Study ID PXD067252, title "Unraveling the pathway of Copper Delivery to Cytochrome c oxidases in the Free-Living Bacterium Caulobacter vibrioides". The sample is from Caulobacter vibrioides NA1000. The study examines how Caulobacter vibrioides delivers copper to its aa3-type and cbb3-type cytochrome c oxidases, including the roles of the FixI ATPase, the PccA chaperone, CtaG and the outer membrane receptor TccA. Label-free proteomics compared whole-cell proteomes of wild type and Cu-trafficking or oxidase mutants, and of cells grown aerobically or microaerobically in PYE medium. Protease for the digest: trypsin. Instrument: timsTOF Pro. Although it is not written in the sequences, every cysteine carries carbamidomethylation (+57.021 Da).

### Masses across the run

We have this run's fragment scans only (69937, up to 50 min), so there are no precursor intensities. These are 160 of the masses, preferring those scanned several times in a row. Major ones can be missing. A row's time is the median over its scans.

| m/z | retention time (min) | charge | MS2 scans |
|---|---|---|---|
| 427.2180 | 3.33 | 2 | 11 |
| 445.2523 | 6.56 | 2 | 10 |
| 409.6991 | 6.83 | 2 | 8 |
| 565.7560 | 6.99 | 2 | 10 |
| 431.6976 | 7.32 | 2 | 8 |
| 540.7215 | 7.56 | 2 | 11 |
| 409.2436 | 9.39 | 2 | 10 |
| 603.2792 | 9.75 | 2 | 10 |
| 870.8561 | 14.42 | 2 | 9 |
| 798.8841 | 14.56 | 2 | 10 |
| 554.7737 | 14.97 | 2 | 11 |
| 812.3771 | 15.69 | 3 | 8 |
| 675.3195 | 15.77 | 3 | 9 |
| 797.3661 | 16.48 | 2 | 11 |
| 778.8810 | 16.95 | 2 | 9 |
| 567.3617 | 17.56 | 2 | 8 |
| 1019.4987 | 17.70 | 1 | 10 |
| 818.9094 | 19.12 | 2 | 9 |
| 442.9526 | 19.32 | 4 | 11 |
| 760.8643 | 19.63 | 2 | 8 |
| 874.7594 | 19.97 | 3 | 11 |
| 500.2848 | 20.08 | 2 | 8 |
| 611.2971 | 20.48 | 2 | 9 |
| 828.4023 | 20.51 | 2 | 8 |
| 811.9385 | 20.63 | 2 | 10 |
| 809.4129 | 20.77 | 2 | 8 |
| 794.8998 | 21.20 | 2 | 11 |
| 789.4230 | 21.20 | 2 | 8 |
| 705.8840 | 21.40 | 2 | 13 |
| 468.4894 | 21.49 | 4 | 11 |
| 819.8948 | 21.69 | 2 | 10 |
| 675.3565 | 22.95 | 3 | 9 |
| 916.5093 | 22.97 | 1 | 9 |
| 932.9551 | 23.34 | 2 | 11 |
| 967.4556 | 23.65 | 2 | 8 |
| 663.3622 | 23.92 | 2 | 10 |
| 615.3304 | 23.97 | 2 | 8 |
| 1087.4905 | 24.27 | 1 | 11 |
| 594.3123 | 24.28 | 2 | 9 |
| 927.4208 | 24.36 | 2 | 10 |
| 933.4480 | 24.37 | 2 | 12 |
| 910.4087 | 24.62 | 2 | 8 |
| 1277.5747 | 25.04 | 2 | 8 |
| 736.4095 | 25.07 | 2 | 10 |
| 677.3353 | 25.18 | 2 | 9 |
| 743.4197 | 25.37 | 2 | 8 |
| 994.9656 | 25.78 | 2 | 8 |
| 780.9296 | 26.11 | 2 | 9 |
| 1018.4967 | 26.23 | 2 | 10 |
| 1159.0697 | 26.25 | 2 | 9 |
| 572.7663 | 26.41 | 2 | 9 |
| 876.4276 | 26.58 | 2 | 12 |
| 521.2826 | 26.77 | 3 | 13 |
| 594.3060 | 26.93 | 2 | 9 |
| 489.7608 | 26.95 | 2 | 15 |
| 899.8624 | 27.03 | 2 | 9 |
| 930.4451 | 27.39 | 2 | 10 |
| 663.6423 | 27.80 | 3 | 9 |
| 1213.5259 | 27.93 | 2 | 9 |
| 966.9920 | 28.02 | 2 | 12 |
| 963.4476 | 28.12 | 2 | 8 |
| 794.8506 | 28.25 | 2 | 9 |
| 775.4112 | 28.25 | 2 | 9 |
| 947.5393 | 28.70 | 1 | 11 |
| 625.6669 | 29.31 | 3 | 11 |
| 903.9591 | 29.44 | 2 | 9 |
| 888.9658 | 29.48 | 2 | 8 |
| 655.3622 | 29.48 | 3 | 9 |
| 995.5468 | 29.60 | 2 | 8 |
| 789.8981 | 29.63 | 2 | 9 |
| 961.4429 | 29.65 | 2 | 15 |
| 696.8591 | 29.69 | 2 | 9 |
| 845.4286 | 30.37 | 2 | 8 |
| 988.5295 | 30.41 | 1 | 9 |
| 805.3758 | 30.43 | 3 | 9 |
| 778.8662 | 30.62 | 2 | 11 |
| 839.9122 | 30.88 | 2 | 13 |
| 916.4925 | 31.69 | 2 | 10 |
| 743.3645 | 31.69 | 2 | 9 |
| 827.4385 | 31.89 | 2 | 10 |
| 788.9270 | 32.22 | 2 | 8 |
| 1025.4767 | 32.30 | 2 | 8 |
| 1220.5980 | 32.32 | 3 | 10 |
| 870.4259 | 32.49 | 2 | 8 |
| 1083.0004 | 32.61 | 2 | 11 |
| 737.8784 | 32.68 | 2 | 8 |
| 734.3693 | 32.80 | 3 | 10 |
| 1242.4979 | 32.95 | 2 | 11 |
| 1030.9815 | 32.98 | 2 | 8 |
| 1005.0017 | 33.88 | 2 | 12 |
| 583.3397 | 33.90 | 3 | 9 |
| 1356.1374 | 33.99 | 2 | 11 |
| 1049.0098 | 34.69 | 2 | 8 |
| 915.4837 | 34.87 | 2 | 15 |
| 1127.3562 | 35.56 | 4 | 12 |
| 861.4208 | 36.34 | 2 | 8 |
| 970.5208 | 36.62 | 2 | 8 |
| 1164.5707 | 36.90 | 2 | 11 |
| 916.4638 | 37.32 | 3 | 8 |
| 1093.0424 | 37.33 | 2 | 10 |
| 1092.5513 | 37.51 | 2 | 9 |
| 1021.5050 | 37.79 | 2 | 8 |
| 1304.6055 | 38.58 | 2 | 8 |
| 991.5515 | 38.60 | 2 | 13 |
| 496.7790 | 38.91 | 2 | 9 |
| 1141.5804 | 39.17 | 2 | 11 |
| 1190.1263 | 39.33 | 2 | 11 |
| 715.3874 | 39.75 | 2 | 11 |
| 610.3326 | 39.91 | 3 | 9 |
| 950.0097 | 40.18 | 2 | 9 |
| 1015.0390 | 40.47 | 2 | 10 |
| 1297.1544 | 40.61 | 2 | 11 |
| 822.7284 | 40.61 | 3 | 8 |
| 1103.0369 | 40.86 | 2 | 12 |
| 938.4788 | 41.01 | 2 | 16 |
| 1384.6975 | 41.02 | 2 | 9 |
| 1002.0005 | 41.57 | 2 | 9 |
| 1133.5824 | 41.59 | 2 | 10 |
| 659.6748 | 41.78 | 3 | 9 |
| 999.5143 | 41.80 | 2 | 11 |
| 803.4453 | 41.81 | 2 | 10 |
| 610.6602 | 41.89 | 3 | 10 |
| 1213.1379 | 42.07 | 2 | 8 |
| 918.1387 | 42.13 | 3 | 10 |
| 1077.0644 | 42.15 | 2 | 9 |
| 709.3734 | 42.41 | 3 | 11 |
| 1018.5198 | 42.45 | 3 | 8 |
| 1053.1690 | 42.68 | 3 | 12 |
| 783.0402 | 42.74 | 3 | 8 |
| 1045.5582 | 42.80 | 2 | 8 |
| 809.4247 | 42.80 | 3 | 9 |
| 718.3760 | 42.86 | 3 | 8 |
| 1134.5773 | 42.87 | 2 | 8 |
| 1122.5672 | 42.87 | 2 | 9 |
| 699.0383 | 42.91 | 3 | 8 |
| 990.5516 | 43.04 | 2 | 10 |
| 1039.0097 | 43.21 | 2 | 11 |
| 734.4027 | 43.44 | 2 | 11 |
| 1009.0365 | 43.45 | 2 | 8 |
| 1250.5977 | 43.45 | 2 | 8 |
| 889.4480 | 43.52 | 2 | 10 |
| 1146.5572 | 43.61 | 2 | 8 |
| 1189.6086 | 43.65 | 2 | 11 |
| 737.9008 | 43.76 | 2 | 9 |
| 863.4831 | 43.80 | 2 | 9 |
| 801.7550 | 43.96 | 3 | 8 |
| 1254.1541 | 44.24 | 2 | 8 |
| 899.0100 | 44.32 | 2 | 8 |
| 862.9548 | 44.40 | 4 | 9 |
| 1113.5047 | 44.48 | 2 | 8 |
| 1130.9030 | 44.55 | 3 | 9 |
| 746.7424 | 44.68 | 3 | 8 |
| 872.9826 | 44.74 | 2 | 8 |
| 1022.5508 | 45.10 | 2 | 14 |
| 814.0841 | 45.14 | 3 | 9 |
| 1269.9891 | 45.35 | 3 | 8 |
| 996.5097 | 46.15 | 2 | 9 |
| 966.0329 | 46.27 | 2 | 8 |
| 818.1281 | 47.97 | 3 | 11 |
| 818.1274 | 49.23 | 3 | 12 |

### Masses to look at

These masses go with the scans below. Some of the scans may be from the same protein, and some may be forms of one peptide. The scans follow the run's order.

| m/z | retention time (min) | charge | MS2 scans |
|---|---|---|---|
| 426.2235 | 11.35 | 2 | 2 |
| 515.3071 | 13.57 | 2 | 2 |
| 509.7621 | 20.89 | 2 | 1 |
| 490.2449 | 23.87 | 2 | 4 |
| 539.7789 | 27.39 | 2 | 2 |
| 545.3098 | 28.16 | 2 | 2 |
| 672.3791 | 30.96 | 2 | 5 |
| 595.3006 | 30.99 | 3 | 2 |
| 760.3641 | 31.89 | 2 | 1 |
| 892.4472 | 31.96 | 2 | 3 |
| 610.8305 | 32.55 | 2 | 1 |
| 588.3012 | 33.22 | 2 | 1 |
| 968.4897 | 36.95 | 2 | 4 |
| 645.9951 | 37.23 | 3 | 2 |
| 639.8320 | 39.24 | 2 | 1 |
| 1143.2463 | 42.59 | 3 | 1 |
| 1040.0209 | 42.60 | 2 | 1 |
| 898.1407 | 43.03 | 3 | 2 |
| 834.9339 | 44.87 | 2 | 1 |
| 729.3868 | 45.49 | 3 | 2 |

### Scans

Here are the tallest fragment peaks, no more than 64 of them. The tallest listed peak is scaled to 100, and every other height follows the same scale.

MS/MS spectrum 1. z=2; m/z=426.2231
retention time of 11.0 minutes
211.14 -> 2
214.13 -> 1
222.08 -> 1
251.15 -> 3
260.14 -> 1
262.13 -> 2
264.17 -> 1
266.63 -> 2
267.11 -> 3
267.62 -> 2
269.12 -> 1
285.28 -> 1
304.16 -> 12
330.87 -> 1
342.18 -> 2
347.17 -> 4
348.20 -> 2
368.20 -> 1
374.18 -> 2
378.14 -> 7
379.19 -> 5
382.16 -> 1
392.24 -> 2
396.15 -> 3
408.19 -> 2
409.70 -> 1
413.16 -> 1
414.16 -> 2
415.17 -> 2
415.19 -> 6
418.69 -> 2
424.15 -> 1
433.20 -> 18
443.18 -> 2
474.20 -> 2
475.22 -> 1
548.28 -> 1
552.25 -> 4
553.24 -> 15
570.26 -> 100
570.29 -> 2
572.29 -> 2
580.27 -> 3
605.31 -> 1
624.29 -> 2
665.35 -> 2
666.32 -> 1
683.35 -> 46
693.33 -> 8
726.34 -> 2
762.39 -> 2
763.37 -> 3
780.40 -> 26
ID: APIHEER
ID confidence: 99%
Protein: DNA polymerase III subunit epsilon (dnaQ, A0A0H3C3K6)
Interpreted peaks: {"y(2) +ER": 304.16, "y(3) +E": 433.20, "y(4) +H": 570.26, "y(5) +I": 683.35, "y(5)^2": 342.18, "y(6) +P": 780.40, "b(5)": 548.28, "y(4)-H2O": 552.25, "y(4)-NH3": 553.24, "y(5)-NH3": 666.32, "y(6)-H2O": 762.39, "y(6)-NH3": 763.37, "b(3)-H2O": 264.17, "int(PI)": 211.14, "int(HE)": 267.11, "int(PIH)": 348.20, "int(HEE-H2O)": 378.14, "int(HEE)": 396.15}

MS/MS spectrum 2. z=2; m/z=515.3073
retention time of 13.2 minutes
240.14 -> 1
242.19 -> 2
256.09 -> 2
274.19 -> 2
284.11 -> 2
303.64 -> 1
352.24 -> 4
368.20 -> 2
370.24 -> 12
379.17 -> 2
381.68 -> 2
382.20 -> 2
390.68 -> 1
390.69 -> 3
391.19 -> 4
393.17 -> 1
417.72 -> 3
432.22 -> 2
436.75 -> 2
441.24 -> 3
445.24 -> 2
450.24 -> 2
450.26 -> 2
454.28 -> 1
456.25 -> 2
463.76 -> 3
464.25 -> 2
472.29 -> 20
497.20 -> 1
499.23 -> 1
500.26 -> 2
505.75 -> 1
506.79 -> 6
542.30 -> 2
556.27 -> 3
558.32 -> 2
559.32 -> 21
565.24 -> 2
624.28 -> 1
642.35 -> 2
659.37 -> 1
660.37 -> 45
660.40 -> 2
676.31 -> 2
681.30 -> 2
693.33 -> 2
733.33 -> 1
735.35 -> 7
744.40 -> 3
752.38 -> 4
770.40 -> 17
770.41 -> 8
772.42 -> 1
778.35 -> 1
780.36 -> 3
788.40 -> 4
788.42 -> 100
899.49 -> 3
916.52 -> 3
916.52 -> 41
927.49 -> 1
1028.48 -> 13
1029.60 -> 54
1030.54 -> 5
ID: IKQTSPTVR
ID confidence: 99%
Protein: pyridoxal kinase (CCNA_00256, A0A0H3C5I0)
Interpreted peaks: {"y(2) +VR": 274.19, "y(4) +PT": 472.29, "y(5) +S": 559.32, "y(6) +T": 660.37, "y(7) +Q": 788.42, "y(8) +K": 916.52, "b(2) +IK": 242.19, "b(3) +Q": 370.24, "b(5) +TS": 558.32, "y(6)-H2O": 642.35, "y(7)-H2O": 770.41, "y(8)-NH3": 899.49, "b(3)-H2O": 352.24, "parent-NH3^2": 506.79, "parent": 1029.60}

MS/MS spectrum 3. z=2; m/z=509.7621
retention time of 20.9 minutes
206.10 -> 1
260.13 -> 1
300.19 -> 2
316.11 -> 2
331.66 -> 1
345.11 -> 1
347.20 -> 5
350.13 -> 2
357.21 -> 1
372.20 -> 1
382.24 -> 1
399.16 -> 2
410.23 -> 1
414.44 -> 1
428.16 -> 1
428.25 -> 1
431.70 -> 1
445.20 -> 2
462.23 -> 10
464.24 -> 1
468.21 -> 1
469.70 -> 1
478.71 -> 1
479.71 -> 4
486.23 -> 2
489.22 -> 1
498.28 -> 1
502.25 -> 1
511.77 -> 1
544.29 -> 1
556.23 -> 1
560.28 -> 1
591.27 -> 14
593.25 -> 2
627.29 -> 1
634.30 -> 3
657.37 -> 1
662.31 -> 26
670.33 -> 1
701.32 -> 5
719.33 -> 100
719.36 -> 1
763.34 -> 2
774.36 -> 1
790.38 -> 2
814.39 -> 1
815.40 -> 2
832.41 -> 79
ID: SVLGAEDATR
ID confidence: 99%
Protein: ABC transporter ATP-binding protein (CCNA_03408, A0A0H3CC83)
Interpreted peaks: {"y(3) +ATR": 347.20, "y(4) +D": 462.23, "y(5) +E": 591.27, "y(6) +A": 662.31, "y(6)^2": 331.66, "y(7) +G": 719.33, "y(8) +L": 832.41, "b(3) +SVL": 300.19, "b(4) +G": 357.21, "b(5) +A": 428.25, "y(4)-NH3": 445.20, "y(7)-H2O": 701.32, "int(AED)": 316.11}

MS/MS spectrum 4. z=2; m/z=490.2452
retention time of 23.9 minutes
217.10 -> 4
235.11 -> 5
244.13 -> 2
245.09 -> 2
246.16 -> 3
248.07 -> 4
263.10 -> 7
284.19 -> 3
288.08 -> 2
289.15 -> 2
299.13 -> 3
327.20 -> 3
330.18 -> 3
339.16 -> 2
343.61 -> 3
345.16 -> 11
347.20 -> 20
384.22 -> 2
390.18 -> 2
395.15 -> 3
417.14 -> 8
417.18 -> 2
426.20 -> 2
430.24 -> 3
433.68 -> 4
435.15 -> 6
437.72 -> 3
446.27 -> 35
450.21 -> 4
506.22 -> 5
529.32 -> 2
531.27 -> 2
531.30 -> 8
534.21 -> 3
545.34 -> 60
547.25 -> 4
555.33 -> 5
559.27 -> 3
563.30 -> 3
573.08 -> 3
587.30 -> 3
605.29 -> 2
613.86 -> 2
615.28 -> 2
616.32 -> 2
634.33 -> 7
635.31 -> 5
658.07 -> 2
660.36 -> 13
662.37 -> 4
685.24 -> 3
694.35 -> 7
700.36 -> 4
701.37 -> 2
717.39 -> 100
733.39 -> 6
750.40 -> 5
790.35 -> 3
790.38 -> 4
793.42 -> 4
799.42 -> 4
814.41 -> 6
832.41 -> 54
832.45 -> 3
ID: FDGDVVTAR
ID confidence: 99%
Protein: ABC transporter ATP-binding protein (CCNA_03408, A0A0H3CC83)
Interpreted peaks: {"y(2) +AR": 246.16, "y(3) +T": 347.20, "y(4) +V": 446.27, "y(5) +V": 545.34, "y(6) +D": 660.36, "y(7) +G": 717.39, "y(8) +D": 832.41, "b(2) +FD": 263.10, "b(4) +GD": 435.15, "b(5) +V": 534.21, "y(3)-NH3": 330.18, "y(7)-NH3": 700.36, "y(8)-H2O": 814.41, "b(2)-H2O": 245.09, "b(4)-H2O": 417.14, "b(6)-H2O": 615.28, "a(2)": 235.11, "a(5)": 506.22, "int(DGD)": 288.08}

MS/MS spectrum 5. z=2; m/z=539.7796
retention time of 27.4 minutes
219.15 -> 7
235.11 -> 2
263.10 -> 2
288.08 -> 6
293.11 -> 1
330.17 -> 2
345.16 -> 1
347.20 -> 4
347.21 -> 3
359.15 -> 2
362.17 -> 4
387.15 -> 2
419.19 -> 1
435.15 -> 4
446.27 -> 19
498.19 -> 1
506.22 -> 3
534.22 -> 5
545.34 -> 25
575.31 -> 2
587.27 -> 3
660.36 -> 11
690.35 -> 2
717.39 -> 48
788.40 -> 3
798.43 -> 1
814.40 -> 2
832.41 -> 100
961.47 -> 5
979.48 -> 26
Relative to scan 4, this peptide measures about 99.07 Da heavier. The peaks in common include scan 4's y(3), y(4), y(5), y(6), y(7) and y(8). Moved by the same mass: that scan's b(2) to 362.17 (b(3) here), b(4) to 534.22 (b(5) here).
ID: VFDGDVVTAR
ID confidence: 99%
Protein: ABC transporter ATP-binding protein (CCNA_03408, A0A0H3CC83)
Interpreted peaks: {"y(3) +TAR": 347.20, "y(4) +V": 446.27, "y(5) +V": 545.34, "y(6) +D": 660.36, "y(7) +G": 717.39, "y(8) +D": 832.41, "y(9) +F": 979.48, "b(3) +VFD": 362.17, "b(4) +G": 419.19, "b(5) +D": 534.22, "y(3)-NH3": 330.17, "y(8)-H2O": 814.40, "y(9)-H2O": 961.47, "a(2)": 219.15, "a(5)": 506.22, "int(FD-CO)": 235.11, "int(FD)": 263.10, "int(DGD)": 288.08, "int(DGDV)": 387.15, "int(FDGD)": 435.15}

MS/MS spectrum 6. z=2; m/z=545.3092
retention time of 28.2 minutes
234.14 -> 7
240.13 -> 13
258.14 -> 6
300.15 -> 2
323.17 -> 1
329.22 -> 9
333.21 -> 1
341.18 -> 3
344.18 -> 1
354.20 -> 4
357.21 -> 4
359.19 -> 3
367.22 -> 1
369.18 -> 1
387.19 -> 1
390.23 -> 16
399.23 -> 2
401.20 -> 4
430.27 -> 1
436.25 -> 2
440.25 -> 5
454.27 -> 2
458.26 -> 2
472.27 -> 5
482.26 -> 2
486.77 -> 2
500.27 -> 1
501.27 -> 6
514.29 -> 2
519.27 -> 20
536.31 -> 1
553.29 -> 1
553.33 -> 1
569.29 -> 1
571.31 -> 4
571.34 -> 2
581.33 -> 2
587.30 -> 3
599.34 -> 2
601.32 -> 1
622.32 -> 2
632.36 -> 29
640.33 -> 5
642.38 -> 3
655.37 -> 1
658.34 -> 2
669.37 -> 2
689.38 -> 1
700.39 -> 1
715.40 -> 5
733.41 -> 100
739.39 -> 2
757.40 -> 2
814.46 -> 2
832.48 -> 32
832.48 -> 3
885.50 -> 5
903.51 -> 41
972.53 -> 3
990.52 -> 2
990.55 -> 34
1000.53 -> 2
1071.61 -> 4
ID: VSAVTLEGVSK
ID confidence: 99%
Protein: ABC transporter ATP-binding protein (CCNA_03408, A0A0H3CC83)
Interpreted peaks: {"y(2) +SK": 234.14, "y(3) +V": 333.21, "y(4) +G": 390.23, "y(5) +E": 519.27, "y(6) +L": 632.36, "y(7) +T": 733.41, "y(8) +V": 832.48, "y(9) +A": 903.51, "y(10) +S": 990.55, "b(3) +VSA": 258.14, "b(4) +V": 357.21, "b(5) +T": 458.26, "b(6) +L": 571.34, "b(7) +E": 700.39, "b(8) +G": 757.40, "y(5)-H2O": 501.27, "y(7)-H2O": 715.40, "y(8)-H2O": 814.46, "y(9)-H2O": 885.50, "y(10)-H2O": 972.53, "y(10)-H2O^2": 486.77, "b(3)-H2O": 240.13, "b(5)-H2O": 440.25, "b(6)-H2O": 553.33, "b(8)-H2O": 739.39, "a(4)": 329.22, "a(5)": 430.27, "parent-H2O^2": 536.31, "int(LEG)": 300.15, "int(TLE)": 344.18, "int(SAVT)": 359.19, "int(LEGV)": 399.23, "int(TLEG)": 401.20}

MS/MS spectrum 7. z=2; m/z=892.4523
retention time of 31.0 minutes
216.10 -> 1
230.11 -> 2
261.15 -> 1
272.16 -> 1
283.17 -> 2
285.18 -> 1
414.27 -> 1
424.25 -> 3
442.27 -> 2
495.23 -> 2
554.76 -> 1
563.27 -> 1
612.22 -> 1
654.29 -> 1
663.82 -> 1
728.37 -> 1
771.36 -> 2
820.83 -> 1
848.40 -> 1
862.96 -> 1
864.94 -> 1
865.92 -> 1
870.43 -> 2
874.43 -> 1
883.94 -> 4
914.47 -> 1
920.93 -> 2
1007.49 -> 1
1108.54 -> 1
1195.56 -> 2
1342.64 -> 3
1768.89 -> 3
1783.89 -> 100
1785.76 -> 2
ID: GATVLFSTHVMQHAER
ID confidence: 99%
Protein: ABC transporter ATP-binding protein (CCNA_03408, A0A0H3CC83)
Interpreted peaks: {"y(6)": 771.36, "y(7) +V": 870.43, "y(8) +H": 1007.49, "y(9) +T": 1108.54, "y(9)^2": 554.76, "y(10) +S": 1195.56, "y(11) +F": 1342.64, "y(12)^2 +L": 728.37, "b(3) +GAT": 230.11, "b(5) +VL": 442.27, "b(9)": 914.47, "y(4)-NH3": 495.23, "b(5)-H2O": 424.25, "parent-NH3^2": 883.94, "parent": 1783.89}

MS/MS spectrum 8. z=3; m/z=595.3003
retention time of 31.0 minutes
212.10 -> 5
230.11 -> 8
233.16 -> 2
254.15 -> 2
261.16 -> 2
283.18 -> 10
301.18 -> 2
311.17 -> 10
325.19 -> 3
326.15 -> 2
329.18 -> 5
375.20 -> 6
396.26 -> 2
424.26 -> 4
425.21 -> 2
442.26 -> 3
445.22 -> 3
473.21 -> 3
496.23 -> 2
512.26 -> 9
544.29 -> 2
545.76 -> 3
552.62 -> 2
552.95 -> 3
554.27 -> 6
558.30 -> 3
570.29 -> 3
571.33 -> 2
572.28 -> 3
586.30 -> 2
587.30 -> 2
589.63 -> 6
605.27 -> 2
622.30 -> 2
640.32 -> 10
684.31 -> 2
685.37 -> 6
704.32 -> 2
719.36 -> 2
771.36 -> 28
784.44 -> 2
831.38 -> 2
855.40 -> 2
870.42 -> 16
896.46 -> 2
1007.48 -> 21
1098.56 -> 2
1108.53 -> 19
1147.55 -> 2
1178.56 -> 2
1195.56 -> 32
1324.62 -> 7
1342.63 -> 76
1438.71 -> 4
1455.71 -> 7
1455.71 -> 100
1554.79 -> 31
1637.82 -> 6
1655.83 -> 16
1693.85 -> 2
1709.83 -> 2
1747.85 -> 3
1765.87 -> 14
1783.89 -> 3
Same neutral mass as scan 7, in a different charge state and at about the same time. Shared peaks include that scan's b(3), b(5), y(6), y(7), y(8), y(9), y(10) and y(11).
ID: GATVLFSTHVMQHAER
ID confidence: 99%
Protein: ABC transporter ATP-binding protein (CCNA_03408, A0A0H3CC83)
Interpreted peaks: {"y(3) +AER": 375.20, "y(4) +H": 512.26, "y(5) +Q": 640.32, "y(6) +M": 771.36, "y(7) +V": 870.42, "y(8) +H": 1007.48, "y(9) +T": 1108.53, "y(10) +S": 1195.56, "y(11) +F": 1342.63, "y(12) +L": 1455.71, "y(13) +V": 1554.79, "y(14) +T": 1655.83, "y(14)^3": 552.62, "b(3) +GAT": 230.11, "b(4) +V": 329.18, "b(5) +L": 442.26, "y(9)-H2O^2": 545.76, "y(11)-H2O": 1324.62, "y(12)-H2O^2": 719.36, "y(14)-H2O": 1637.82, "y(15)-NH3": 1709.83, "b(3)-H2O": 212.10, "b(4)-H2O": 311.17, "b(5)-H2O": 424.26, "b(6)-H2O": 571.33, "b(9)-H2O": 896.46, "a(4)": 301.18, "parent-NH3^3": 589.63, "parent": 1783.89, "int(LF-CO)": 233.16, "int(LF)": 261.16, "int(STH)": 326.15, "int(STHV)": 425.21, "int(FSTH)": 473.21, "int(HVMQ)": 496.23, "y(14)^3 M+1": 552.95}

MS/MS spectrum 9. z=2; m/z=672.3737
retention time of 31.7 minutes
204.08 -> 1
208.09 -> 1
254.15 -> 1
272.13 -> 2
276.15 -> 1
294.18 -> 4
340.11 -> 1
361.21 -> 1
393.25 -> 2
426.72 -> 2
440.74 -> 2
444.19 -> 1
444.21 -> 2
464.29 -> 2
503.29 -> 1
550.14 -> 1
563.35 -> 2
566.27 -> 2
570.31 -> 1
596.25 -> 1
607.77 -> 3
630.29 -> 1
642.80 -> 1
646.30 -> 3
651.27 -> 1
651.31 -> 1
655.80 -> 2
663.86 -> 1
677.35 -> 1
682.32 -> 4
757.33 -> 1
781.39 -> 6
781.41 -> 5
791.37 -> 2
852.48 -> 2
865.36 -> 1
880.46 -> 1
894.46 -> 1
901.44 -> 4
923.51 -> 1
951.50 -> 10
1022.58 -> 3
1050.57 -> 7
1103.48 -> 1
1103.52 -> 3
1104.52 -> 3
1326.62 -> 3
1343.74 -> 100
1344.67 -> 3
ID: RDNPQAVVAVFK
ID confidence: 99%
Protein: 23S rRNA methyltransferase (CCNA_01245, A0A0H3C6W2)
Interpreted peaks: {"y(2) +FK": 294.18, "y(3) +V": 393.25, "y(4) +A": 464.29, "y(5) +V": 563.35, "b(2) +RD": 272.13, "b(6)": 682.32, "b(7) +V": 781.39, "b(8) +V": 880.46, "b(8)^2": 440.74, "b(9) +A": 951.50, "b(10) +V": 1050.57, "a(10)": 1022.58, "parent-NH3^2": 663.86, "parent": 1343.74}

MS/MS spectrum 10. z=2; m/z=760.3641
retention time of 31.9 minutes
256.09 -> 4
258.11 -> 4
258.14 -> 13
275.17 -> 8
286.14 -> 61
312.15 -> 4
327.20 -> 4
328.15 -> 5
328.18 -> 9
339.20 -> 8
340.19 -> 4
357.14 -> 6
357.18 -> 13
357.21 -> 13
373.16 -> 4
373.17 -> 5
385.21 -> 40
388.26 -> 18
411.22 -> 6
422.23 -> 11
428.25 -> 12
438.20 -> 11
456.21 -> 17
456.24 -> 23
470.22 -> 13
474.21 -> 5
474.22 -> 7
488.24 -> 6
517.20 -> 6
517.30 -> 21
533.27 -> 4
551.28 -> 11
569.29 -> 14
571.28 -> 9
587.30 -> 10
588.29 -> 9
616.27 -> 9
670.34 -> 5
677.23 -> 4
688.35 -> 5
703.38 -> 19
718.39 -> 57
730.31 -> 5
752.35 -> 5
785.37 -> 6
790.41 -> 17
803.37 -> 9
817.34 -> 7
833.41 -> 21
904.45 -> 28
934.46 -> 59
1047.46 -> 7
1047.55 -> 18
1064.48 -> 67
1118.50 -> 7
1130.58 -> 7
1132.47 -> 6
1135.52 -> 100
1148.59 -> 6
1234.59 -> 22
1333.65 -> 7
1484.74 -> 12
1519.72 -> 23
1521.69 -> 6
ID: ADVVACNSWELQK
ID confidence: 99%
Protein: pyridoxal kinase (CCNA_00256, A0A0H3C5I0)
Interpreted peaks: {"y(2) +QK": 275.17, "y(3) +L": 388.26, "y(4) +E": 517.30, "y(5) +W": 703.38, "y(6) +S": 790.41, "y(7) +N": 904.45, "y(8) +C": 1064.48, "y(9) +A": 1135.52, "y(10) +V": 1234.59, "y(11) +V": 1333.65, "b(3) +ADV": 286.14, "b(4) +V": 385.21, "b(5) +A": 456.24, "b(6) +C": 616.27, "b(7) +N": 730.31, "b(8) +S": 817.34, "b(10) +WE": 1132.47, "y(8)-NH3": 1047.46, "y(9)-NH3": 1118.50, "a(3)": 258.14, "a(4)": 357.21, "a(5)": 428.25, "parent": 1519.72, "int(NSWE)": 517.20}
Probably co-isolated: VDASTITDPAQFQK, charge 2, m/z 760.88; its peaks: b(4) 373.17, b(5) 474.22, b(6) 587.30, b(7) 688.35, y(6) 718.39, b(8) 803.37, y(7) 833.41, y(8) 934.46, y(9) 1047.55, y(10) 1148.59

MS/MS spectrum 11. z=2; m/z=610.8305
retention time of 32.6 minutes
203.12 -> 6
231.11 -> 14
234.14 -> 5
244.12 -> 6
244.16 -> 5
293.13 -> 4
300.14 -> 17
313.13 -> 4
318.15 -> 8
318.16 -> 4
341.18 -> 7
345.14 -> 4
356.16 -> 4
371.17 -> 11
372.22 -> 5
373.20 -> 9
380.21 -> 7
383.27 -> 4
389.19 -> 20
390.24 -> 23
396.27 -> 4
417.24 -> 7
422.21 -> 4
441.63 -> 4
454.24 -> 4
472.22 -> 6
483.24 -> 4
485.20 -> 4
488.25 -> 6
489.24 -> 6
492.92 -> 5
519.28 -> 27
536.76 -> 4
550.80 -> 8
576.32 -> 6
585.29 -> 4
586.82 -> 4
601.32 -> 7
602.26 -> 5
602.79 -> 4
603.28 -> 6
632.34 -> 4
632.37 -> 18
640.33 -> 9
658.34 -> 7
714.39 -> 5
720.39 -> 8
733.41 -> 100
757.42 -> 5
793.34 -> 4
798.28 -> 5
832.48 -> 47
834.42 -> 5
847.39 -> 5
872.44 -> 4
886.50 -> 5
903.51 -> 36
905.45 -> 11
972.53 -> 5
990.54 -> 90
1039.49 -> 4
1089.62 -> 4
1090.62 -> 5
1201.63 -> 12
Against scan 6, this peptide measures about 131.04 Da heavier. The peaks in common include that scan's y(4), y(5), y(6), y(7), y(8), y(9) and y(10). Shifted by that mass: scan 6's b(3) to 389.19 (b(4) here), b(4) to 488.25 (b(5) here).
ID: MVSAVTLEGVSK
ID confidence: 99%
Protein: ABC transporter ATP-binding protein (CCNA_03408, A0A0H3CC83)
Interpreted peaks: {"y(4)": 390.24, "y(5) +E": 519.28, "y(6) +L": 632.37, "y(7) +T": 733.41, "y(8) +V": 832.48, "y(9) +A": 903.51, "y(10) +S": 990.54, "y(11) +V": 1089.62, "b(2) +MV": 231.11, "b(3) +S": 318.15, "b(4) +A": 389.19, "b(5) +V": 488.25, "y(4)-H2O": 372.22, "y(4)-NH3": 373.20, "y(9)-NH3": 886.50, "y(10)-H2O": 972.53, "b(3)-H2O": 300.14, "b(4)-H2O": 371.17, "a(2)": 203.12, "y(11) M+1": 1090.62}

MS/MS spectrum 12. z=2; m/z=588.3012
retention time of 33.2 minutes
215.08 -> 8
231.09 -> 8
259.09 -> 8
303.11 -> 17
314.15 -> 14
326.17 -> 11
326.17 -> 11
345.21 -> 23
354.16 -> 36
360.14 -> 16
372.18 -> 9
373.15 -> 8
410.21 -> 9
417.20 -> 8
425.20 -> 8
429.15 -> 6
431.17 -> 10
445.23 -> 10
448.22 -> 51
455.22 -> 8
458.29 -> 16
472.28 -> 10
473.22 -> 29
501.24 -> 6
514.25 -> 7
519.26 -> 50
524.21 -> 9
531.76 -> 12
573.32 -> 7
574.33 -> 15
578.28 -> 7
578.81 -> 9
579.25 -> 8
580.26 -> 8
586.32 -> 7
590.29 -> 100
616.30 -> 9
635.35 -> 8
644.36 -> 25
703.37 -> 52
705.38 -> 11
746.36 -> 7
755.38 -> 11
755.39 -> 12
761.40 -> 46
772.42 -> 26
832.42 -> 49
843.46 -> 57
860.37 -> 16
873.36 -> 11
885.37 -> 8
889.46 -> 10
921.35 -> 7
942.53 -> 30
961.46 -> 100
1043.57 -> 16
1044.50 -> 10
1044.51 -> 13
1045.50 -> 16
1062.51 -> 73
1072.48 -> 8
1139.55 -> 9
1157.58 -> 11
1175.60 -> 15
ID: ITEELAAWDK
ID confidence: 99%
Protein: Nitropropane dioxygenase/trans-enoyl-CoA reductase family protein (CCNA_02457, A0A0H3CC55)
Interpreted peaks: {"y(3) +WDK": 448.22, "y(4) +A": 519.26, "y(5) +A": 590.29, "y(6) +L": 703.37, "y(7) +E": 832.42, "y(8) +E": 961.46, "y(9) +T": 1062.51, "y(9)^2": 531.76, "b(4)": 473.22, "b(5) +L": 586.32, "y(4)-H2O": 501.24, "y(9)-H2O": 1044.50, "y(9)-NH3": 1045.50, "b(3)-H2O": 326.17, "b(4)-H2O": 455.22, "a(4)": 445.23, "parent": 1175.60, "int(EEL-H2O)": 354.16, "int(TEE)": 360.14, "int(EEL)": 372.18}

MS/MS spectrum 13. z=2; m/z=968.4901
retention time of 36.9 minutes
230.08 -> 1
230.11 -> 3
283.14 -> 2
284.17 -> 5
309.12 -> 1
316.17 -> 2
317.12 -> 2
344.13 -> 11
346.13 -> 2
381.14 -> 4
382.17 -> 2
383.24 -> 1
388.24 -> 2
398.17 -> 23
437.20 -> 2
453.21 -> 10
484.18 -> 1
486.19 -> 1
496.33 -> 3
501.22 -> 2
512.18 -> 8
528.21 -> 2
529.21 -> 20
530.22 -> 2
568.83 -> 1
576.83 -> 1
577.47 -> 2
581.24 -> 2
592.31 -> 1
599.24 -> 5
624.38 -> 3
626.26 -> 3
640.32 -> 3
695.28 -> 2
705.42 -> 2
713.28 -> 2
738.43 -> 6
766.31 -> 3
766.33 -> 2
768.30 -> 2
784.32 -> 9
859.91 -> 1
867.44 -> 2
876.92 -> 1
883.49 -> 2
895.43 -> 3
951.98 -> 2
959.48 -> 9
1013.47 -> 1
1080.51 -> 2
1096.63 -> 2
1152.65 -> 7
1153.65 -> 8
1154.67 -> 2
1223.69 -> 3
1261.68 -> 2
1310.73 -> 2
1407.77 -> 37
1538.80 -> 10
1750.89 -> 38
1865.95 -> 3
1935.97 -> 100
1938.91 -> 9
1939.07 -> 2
ID: ANPDMPSAPFAVNQIVHK
ID confidence: 99%
Protein: Nitropropane dioxygenase/trans-enoyl-CoA reductase family protein (CCNA_02457, A0A0H3CC55)
Interpreted peaks: {"y(2) +HK": 284.17, "y(3) +V": 383.24, "y(4) +I": 496.33, "y(5) +Q": 624.38, "y(6) +N": 738.43, "y(10)": 1152.65, "y(10)^2": 576.83, "y(11) +A": 1223.69, "y(12) +S": 1310.73, "y(13) +P": 1407.77, "y(14) +M": 1538.80, "y(16) +PD": 1750.89, "b(3) +ANP": 283.14, "b(4) +D": 398.17, "b(5) +M": 529.21, "b(6) +P": 626.26, "b(7) +S": 713.28, "b(8) +A": 784.32, "b(17)^2": 895.43, "y(16)-NH3^2": 867.44, "b(4)-NH3": 381.14, "b(5)-NH3": 512.18, "b(7)-H2O": 695.28, "b(8)-H2O": 766.31, "parent-H2O^2": 959.48, "parent": 1935.97, "int(APF)": 316.17, "int(PDM)": 344.13, "int(PDMPS)": 528.21, "int(PDMPSA)": 599.24, "y(10) M+1": 1153.65}

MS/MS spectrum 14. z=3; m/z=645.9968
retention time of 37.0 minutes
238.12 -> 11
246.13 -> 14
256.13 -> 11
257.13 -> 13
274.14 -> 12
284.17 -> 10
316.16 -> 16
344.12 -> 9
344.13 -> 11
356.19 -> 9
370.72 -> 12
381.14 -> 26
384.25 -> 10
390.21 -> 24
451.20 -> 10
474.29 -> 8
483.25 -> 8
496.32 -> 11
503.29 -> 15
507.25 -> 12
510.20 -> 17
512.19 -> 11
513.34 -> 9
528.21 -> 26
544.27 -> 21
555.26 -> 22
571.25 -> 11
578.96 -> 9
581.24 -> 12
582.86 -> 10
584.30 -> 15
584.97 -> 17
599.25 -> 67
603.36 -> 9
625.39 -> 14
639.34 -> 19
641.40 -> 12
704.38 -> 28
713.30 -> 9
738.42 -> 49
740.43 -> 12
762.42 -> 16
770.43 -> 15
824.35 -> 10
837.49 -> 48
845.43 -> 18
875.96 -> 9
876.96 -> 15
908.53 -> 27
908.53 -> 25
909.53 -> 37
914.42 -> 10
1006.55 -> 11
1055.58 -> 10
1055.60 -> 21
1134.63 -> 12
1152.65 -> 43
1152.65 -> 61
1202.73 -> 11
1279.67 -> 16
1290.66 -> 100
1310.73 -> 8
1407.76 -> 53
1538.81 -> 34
The same neutral mass as scan 13, in a different charge state and at about the same time. Shared peaks include that scan's y(2), y(4), y(6), y(10), y(12), y(13) and y(14).
ID: ANPDMPSAPFAVNQIVHK
ID confidence: 99%
Protein: Nitropropane dioxygenase/trans-enoyl-CoA reductase family protein (CCNA_02457, A0A0H3CC55)
Interpreted peaks: {"y(2) +HK": 284.17, "y(4) +IV": 496.32, "y(6) +NQ": 738.42, "y(7) +V": 837.49, "y(8) +A": 908.53, "y(9) +F": 1055.60, "y(10) +P": 1152.65, "y(12) +SA": 1310.73, "y(13) +P": 1407.76, "y(13)^2": 704.38, "y(14) +M": 1538.81, "y(16)^2 +PD": 875.96, "y(16)^3": 584.30, "b(7)": 713.30, "b(4)-NH3": 381.14, "b(5)-NH3": 512.19, "int(PSA-H2O)": 238.12, "int(PSA)": 256.13, "int(APF)": 316.16, "int(NQI)": 356.19, "int(PDMPS)": 528.21, "int(PDMPSA)": 599.25}

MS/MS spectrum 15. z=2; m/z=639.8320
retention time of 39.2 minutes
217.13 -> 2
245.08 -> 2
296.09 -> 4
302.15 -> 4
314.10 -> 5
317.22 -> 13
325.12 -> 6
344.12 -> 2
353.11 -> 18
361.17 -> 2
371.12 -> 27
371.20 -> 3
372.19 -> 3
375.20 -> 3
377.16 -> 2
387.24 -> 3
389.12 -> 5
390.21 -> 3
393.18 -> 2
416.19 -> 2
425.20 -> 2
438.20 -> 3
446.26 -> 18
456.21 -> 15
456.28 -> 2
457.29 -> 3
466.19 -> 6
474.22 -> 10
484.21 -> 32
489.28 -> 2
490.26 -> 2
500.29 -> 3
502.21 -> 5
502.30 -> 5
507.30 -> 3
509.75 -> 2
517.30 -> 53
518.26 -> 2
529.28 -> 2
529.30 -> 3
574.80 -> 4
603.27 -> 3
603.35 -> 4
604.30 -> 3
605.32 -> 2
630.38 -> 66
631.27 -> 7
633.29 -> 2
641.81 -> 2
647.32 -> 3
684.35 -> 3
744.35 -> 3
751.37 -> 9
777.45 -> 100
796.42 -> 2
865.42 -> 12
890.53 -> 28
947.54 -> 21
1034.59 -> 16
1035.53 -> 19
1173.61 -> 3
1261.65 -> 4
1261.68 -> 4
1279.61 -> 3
ID: EDSGLFLAEGLK
ID confidence: 99%
Protein: 23S rRNA methyltransferase (CCNA_01245, A0A0H3C6W2)
Interpreted peaks: {"y(3) +GLK": 317.22, "y(4) +E": 446.26, "y(5) +A": 517.30, "y(6) +L": 630.38, "y(7) +F": 777.45, "y(8) +L": 890.53, "y(9) +G": 947.54, "y(10) +S": 1034.59, "b(2) +ED": 245.08, "b(4) +SG": 389.12, "b(5) +L": 502.21, "b(3)-H2O": 314.10, "b(4)-H2O": 371.12, "b(5)-H2O": 484.21, "b(6)-H2O": 631.27, "b(7)-H2O": 744.35, "a(5)": 474.22}
Probably co-isolated: MIGLNFDVTNR, charge 2, m/z 640.33; its peaks: y(4) 489.28, y(5) 604.30, y(6) 751.37, y(7) 865.42

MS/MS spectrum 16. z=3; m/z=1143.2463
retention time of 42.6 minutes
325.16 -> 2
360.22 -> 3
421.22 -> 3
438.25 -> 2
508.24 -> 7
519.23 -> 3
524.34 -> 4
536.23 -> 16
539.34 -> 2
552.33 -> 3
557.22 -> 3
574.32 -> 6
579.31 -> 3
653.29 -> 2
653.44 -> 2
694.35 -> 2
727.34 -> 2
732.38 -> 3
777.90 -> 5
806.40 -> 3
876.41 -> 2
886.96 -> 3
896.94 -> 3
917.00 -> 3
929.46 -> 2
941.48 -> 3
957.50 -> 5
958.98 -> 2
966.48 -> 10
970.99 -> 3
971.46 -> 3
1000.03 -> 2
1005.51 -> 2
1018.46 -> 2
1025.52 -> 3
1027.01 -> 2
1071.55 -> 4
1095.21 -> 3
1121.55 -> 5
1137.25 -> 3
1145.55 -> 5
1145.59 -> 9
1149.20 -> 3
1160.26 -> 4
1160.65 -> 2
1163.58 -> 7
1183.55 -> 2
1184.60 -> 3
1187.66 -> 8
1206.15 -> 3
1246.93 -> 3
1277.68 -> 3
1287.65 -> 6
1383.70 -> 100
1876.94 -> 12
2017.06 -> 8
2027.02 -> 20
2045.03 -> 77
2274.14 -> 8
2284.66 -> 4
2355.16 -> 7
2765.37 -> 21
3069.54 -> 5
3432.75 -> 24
ID: SADYVKPSLILMGNEQQGLPPELAAACDVNVK
ID confidence: 90%
Protein: 23S rRNA methyltransferase (CCNA_01245, A0A0H3C6W2)
Interpreted peaks: {"y(3) +NVK": 360.22, "y(5) +DV": 574.32, "y(13)": 1383.70, "y(19)^2": 1027.01, "b(5)": 536.23, "b(11)": 1187.66, "b(18)^2": 966.48, "b(19) +L": 2045.03, "b(20)^2 +P": 1071.55, "b(22)^2 +PE": 1184.60, "y(9)-H2O": 929.46, "y(17)-NH3^2": 896.94, "b(19)-H2O": 2027.02, "parent-H2O^3": 1137.25, "int(PSLIL)": 524.34, "int(PPELAA)": 579.31}

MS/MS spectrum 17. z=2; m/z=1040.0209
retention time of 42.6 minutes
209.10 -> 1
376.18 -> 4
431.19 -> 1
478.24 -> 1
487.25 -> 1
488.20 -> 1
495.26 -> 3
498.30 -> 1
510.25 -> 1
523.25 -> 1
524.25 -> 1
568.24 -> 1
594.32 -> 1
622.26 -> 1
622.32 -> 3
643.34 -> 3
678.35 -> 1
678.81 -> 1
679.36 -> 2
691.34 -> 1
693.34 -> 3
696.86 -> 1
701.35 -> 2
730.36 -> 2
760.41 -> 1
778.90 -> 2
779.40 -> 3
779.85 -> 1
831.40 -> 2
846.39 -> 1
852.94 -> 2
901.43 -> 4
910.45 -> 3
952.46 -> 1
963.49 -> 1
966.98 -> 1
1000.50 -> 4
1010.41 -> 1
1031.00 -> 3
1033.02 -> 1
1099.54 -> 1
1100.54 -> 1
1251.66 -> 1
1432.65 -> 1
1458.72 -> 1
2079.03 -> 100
ID: FLDFVGDSVVVAHNAAFDR
ID confidence: 90%
Protein: DNA polymerase III subunit epsilon (dnaQ, A0A0H3C3K6)
Interpreted peaks: {"y(6)": 693.34, "y(8) +AH": 901.43, "y(9) +V": 1000.50, "y(12)^2 +SVV": 643.34, "y(15)^2 +VGD": 778.90, "b(3) +FLD": 376.18, "b(4) +F": 523.25, "b(5) +V": 622.32, "a(4)": 495.26, "parent-H2O^2": 1031.00, "parent": 2079.03, "y(15)^2 M+1": 779.40}

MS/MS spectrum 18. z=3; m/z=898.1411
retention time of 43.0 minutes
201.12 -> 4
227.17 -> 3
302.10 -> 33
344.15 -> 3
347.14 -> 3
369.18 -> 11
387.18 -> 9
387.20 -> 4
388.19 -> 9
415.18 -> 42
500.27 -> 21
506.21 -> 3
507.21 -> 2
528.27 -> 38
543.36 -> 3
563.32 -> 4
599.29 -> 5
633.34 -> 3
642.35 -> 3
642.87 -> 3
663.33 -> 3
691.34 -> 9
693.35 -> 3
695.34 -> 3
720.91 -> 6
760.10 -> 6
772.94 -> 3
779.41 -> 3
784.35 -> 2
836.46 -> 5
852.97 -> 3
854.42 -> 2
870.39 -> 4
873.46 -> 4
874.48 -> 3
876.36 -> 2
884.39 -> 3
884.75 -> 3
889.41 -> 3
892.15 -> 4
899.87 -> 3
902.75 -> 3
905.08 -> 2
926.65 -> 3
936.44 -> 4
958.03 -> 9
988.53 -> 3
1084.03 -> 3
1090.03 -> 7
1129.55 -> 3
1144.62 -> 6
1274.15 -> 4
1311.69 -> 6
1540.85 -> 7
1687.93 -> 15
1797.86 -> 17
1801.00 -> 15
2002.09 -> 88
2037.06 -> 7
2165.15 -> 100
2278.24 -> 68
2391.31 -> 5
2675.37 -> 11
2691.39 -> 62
ID: ADDILYSNLFTGVHGNYLRPSVIK
ID confidence: 90%
Protein: Nitropropane dioxygenase/trans-enoyl-CoA reductase family protein (CCNA_02457, A0A0H3CC55)
Interpreted peaks: {"y(5)": 543.36, "y(11)^2": 642.35, "y(14) +TGV": 1540.85, "y(15) +F": 1687.93, "y(16) +L": 1801.00, "y(17)^2 +N": 958.03, "y(18) +S": 2002.09, "y(19) +Y": 2165.15, "y(20) +L": 2278.24, "y(21) +I": 2391.31, "b(3) +ADD": 302.10, "b(4) +I": 415.18, "b(5) +L": 528.27, "b(6) +Y": 691.34, "a(4)": 387.18, "parent-H2O^3": 892.15, "int(IL)": 227.17, "int(DDI)": 344.15}

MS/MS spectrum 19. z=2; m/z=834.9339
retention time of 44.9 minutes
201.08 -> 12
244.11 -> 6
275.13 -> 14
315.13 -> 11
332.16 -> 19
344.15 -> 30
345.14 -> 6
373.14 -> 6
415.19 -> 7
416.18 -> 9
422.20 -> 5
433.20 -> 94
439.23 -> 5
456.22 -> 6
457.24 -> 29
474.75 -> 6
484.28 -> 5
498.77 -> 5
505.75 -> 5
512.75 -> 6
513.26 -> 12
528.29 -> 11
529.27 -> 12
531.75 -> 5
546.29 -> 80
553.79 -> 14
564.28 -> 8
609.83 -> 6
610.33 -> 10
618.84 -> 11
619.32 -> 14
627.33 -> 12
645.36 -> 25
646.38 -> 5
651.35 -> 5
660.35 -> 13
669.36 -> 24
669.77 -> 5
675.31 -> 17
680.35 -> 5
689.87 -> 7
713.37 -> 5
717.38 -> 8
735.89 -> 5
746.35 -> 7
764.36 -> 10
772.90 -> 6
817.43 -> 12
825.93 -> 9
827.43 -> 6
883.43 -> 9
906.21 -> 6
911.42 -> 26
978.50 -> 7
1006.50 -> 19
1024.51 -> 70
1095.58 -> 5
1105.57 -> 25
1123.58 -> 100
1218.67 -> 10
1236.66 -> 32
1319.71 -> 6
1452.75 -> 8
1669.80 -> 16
ID: EPTLHDAFIVLTGGQA
ID confidence: 90%
Protein: ABC transporter ATP-binding protein (CCNA_03408, A0A0H3CC83)
Interpreted peaks: {"y(3) +GQA": 275.13, "y(4) +G": 332.16, "y(5) +T": 433.20, "y(6) +L": 546.29, "y(7) +V": 645.36, "b(7)": 764.36, "b(8) +F": 911.42, "b(8)^2": 456.22, "b(9) +I": 1024.51, "b(9)^2": 512.75, "b(10) +V": 1123.58, "b(11) +L": 1236.66, "b(11)^2": 618.84, "b(12)^2 +T": 669.36, "y(4)-NH3": 315.13, "y(5)-H2O": 415.19, "y(5)-NH3": 416.18, "y(6)-NH3": 529.27, "y(14)-NH3^2": 713.37, "b(6)-H2O": 675.31, "b(7)-H2O": 746.35, "b(9)-H2O": 1006.50, "b(10)-H2O": 1105.57, "b(11)-H2O": 1218.67, "b(11)-H2O^2": 609.83, "b(12)-H2O": 1319.71, "b(12)-H2O^2": 660.35, "b(14)-H2O^2": 717.38, "a(8)": 883.43, "a(10)": 1095.58, "parent-H2O^2": 825.93, "int(PTLHD)": 564.28}

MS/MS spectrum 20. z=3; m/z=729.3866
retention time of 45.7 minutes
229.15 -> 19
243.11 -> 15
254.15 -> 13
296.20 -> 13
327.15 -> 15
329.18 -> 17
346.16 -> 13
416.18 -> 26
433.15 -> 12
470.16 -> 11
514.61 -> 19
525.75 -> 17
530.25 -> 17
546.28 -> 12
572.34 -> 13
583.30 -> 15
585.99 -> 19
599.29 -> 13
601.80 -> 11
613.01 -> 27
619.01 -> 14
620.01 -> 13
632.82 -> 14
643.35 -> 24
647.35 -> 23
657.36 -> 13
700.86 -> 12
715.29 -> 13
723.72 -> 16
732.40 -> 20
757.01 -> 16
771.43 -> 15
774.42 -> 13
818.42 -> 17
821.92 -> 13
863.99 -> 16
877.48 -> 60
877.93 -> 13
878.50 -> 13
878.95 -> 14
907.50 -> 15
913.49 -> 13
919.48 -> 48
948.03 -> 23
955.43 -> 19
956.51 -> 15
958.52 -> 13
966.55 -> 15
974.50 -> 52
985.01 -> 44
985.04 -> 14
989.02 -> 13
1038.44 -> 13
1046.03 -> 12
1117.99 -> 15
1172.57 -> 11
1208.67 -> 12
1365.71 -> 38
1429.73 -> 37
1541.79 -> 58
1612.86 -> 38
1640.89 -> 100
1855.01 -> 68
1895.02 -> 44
Against scan 19, this peptide measures about 517.28 Da heavier. Moved by the same mass, divided by the ion's charge: scan 19's b(9) to 1541.79 (b(13) here), b(10) to 1640.89 (b(14) here), b(11)^2 to 877.48 (b(15)^2 here).
ID: FELKEPTLHDAFIVLTGGQA
ID confidence: 90%
Protein: ABC transporter ATP-binding protein (CCNA_03408, A0A0H3CC83)
Interpreted peaks: {"b(5)": 647.35, "b(8) +PTL": 958.52, "b(13)": 1541.79, "b(14) +V": 1640.89, "b(15)^2 +L": 877.48, "b(16) +T": 1855.01, "b(17)^2 +G": 956.51, "b(18)^2 +G": 985.01, "y(5)-NH3": 416.18, "b(11)-NH3^2": 632.82, "b(16)-NH3^2": 919.48, "b(17)-NH3": 1895.02, "parent-NH3^3": 723.72, "int(GGQ)": 243.11}

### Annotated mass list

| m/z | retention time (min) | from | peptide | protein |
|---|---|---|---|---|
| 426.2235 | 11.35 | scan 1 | APIHEER | dnaQ |
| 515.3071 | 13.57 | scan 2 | IKQTSPTVR | pyridoxal kinase (A0A0H3C5I0) |
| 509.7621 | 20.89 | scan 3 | SVLGAEDATR | ABC transporter ATP-binding protein (A0A0H3CC83) |
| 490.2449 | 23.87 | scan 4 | FDGDVVTAR | ABC transporter ATP-binding protein (A0A0H3CC83) |
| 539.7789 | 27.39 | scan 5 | VFDGDVVTAR | ABC transporter ATP-binding protein (A0A0H3CC83) |
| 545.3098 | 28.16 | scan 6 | VSAVTLEGVSK | ABC transporter ATP-binding protein (A0A0H3CC83) |
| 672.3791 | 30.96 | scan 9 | RDNPQAVVAVFK | 23S rRNA methyltransferase (A0A0H3C6W2) |
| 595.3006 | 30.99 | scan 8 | GATVLFSTHVMQHAER | ABC transporter ATP-binding protein (A0A0H3CC83) |
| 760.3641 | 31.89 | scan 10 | ADVVACNSWELQK | pyridoxal kinase (A0A0H3C5I0) |
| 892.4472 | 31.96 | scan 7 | GATVLFSTHVMQHAER | ABC transporter ATP-binding protein (A0A0H3CC83) |
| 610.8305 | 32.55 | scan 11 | MVSAVTLEGVSK | ABC transporter ATP-binding protein (A0A0H3CC83) |
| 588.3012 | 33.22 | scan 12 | ITEELAAWDK | Nitropropane dioxygenase/trans-enoyl-CoA reductase family protein (A0A0H3CC55) |
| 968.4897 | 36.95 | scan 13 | ANPDMPSAPFAVNQIVHK | Nitropropane dioxygenase/trans-enoyl-CoA reductase family protein (A0A0H3CC55) |
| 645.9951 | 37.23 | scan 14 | ANPDMPSAPFAVNQIVHK | Nitropropane dioxygenase/trans-enoyl-CoA reductase family protein (A0A0H3CC55) |
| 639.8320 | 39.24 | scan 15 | EDSGLFLAEGLK | 23S rRNA methyltransferase (A0A0H3C6W2) |
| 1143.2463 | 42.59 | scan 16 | SADYVKPSLILMGNEQQGLPPELAAACDVNVK | 23S rRNA methyltransferase (A0A0H3C6W2) |
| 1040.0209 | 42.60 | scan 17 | FLDFVGDSVVVAHNAAFDR | dnaQ |
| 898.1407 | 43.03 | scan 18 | ADDILYSNLFTGVHGNYLRPSVIK | Nitropropane dioxygenase/trans-enoyl-CoA reductase family protein (A0A0H3CC55) |
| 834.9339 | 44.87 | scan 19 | EPTLHDAFIVLTGGQA | ABC transporter ATP-binding protein (A0A0H3CC83) |
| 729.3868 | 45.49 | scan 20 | FELKEPTLHDAFIVLTGGQA | ABC transporter ATP-binding protein (A0A0H3CC83) |

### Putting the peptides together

- Scans 1 and 17: 2 peptides of DNA polymerase III subunit epsilon (dnaQ, A0A0H3C3K6). These scans cover residues 78-96 and 109-115 of its 237 residues.
- Scans 2 and 10: 2 peptides of pyridoxal kinase (CCNA_00256, A0A0H3C5I0). These scans cover residues 146-158 and 270-278 of its 283 residues.
- Scans 3, 4, 5, 6, 7, 8, 11, 19 and 20: 8 peptides of ABC transporter ATP-binding protein (CCNA_03408, A0A0H3CC83). These scans cover residues 1-12, 62-71, 182-197, 211-220 and 286-305 of its 305 residues.
- Scans 9, 15 and 16: 3 peptides of 23S rRNA methyltransferase (CCNA_01245, A0A0H3C6W2). These scans cover residues 27-38, 93-104 and 207-238 of its 263 residues.
- Scans 12, 13, 14 and 18: 3 peptides of Nitropropane dioxygenase/trans-enoyl-CoA reductase family protein (CCNA_02457, A0A0H3CC55). These scans cover residues 59-86 and 229-252 of its 335 residues.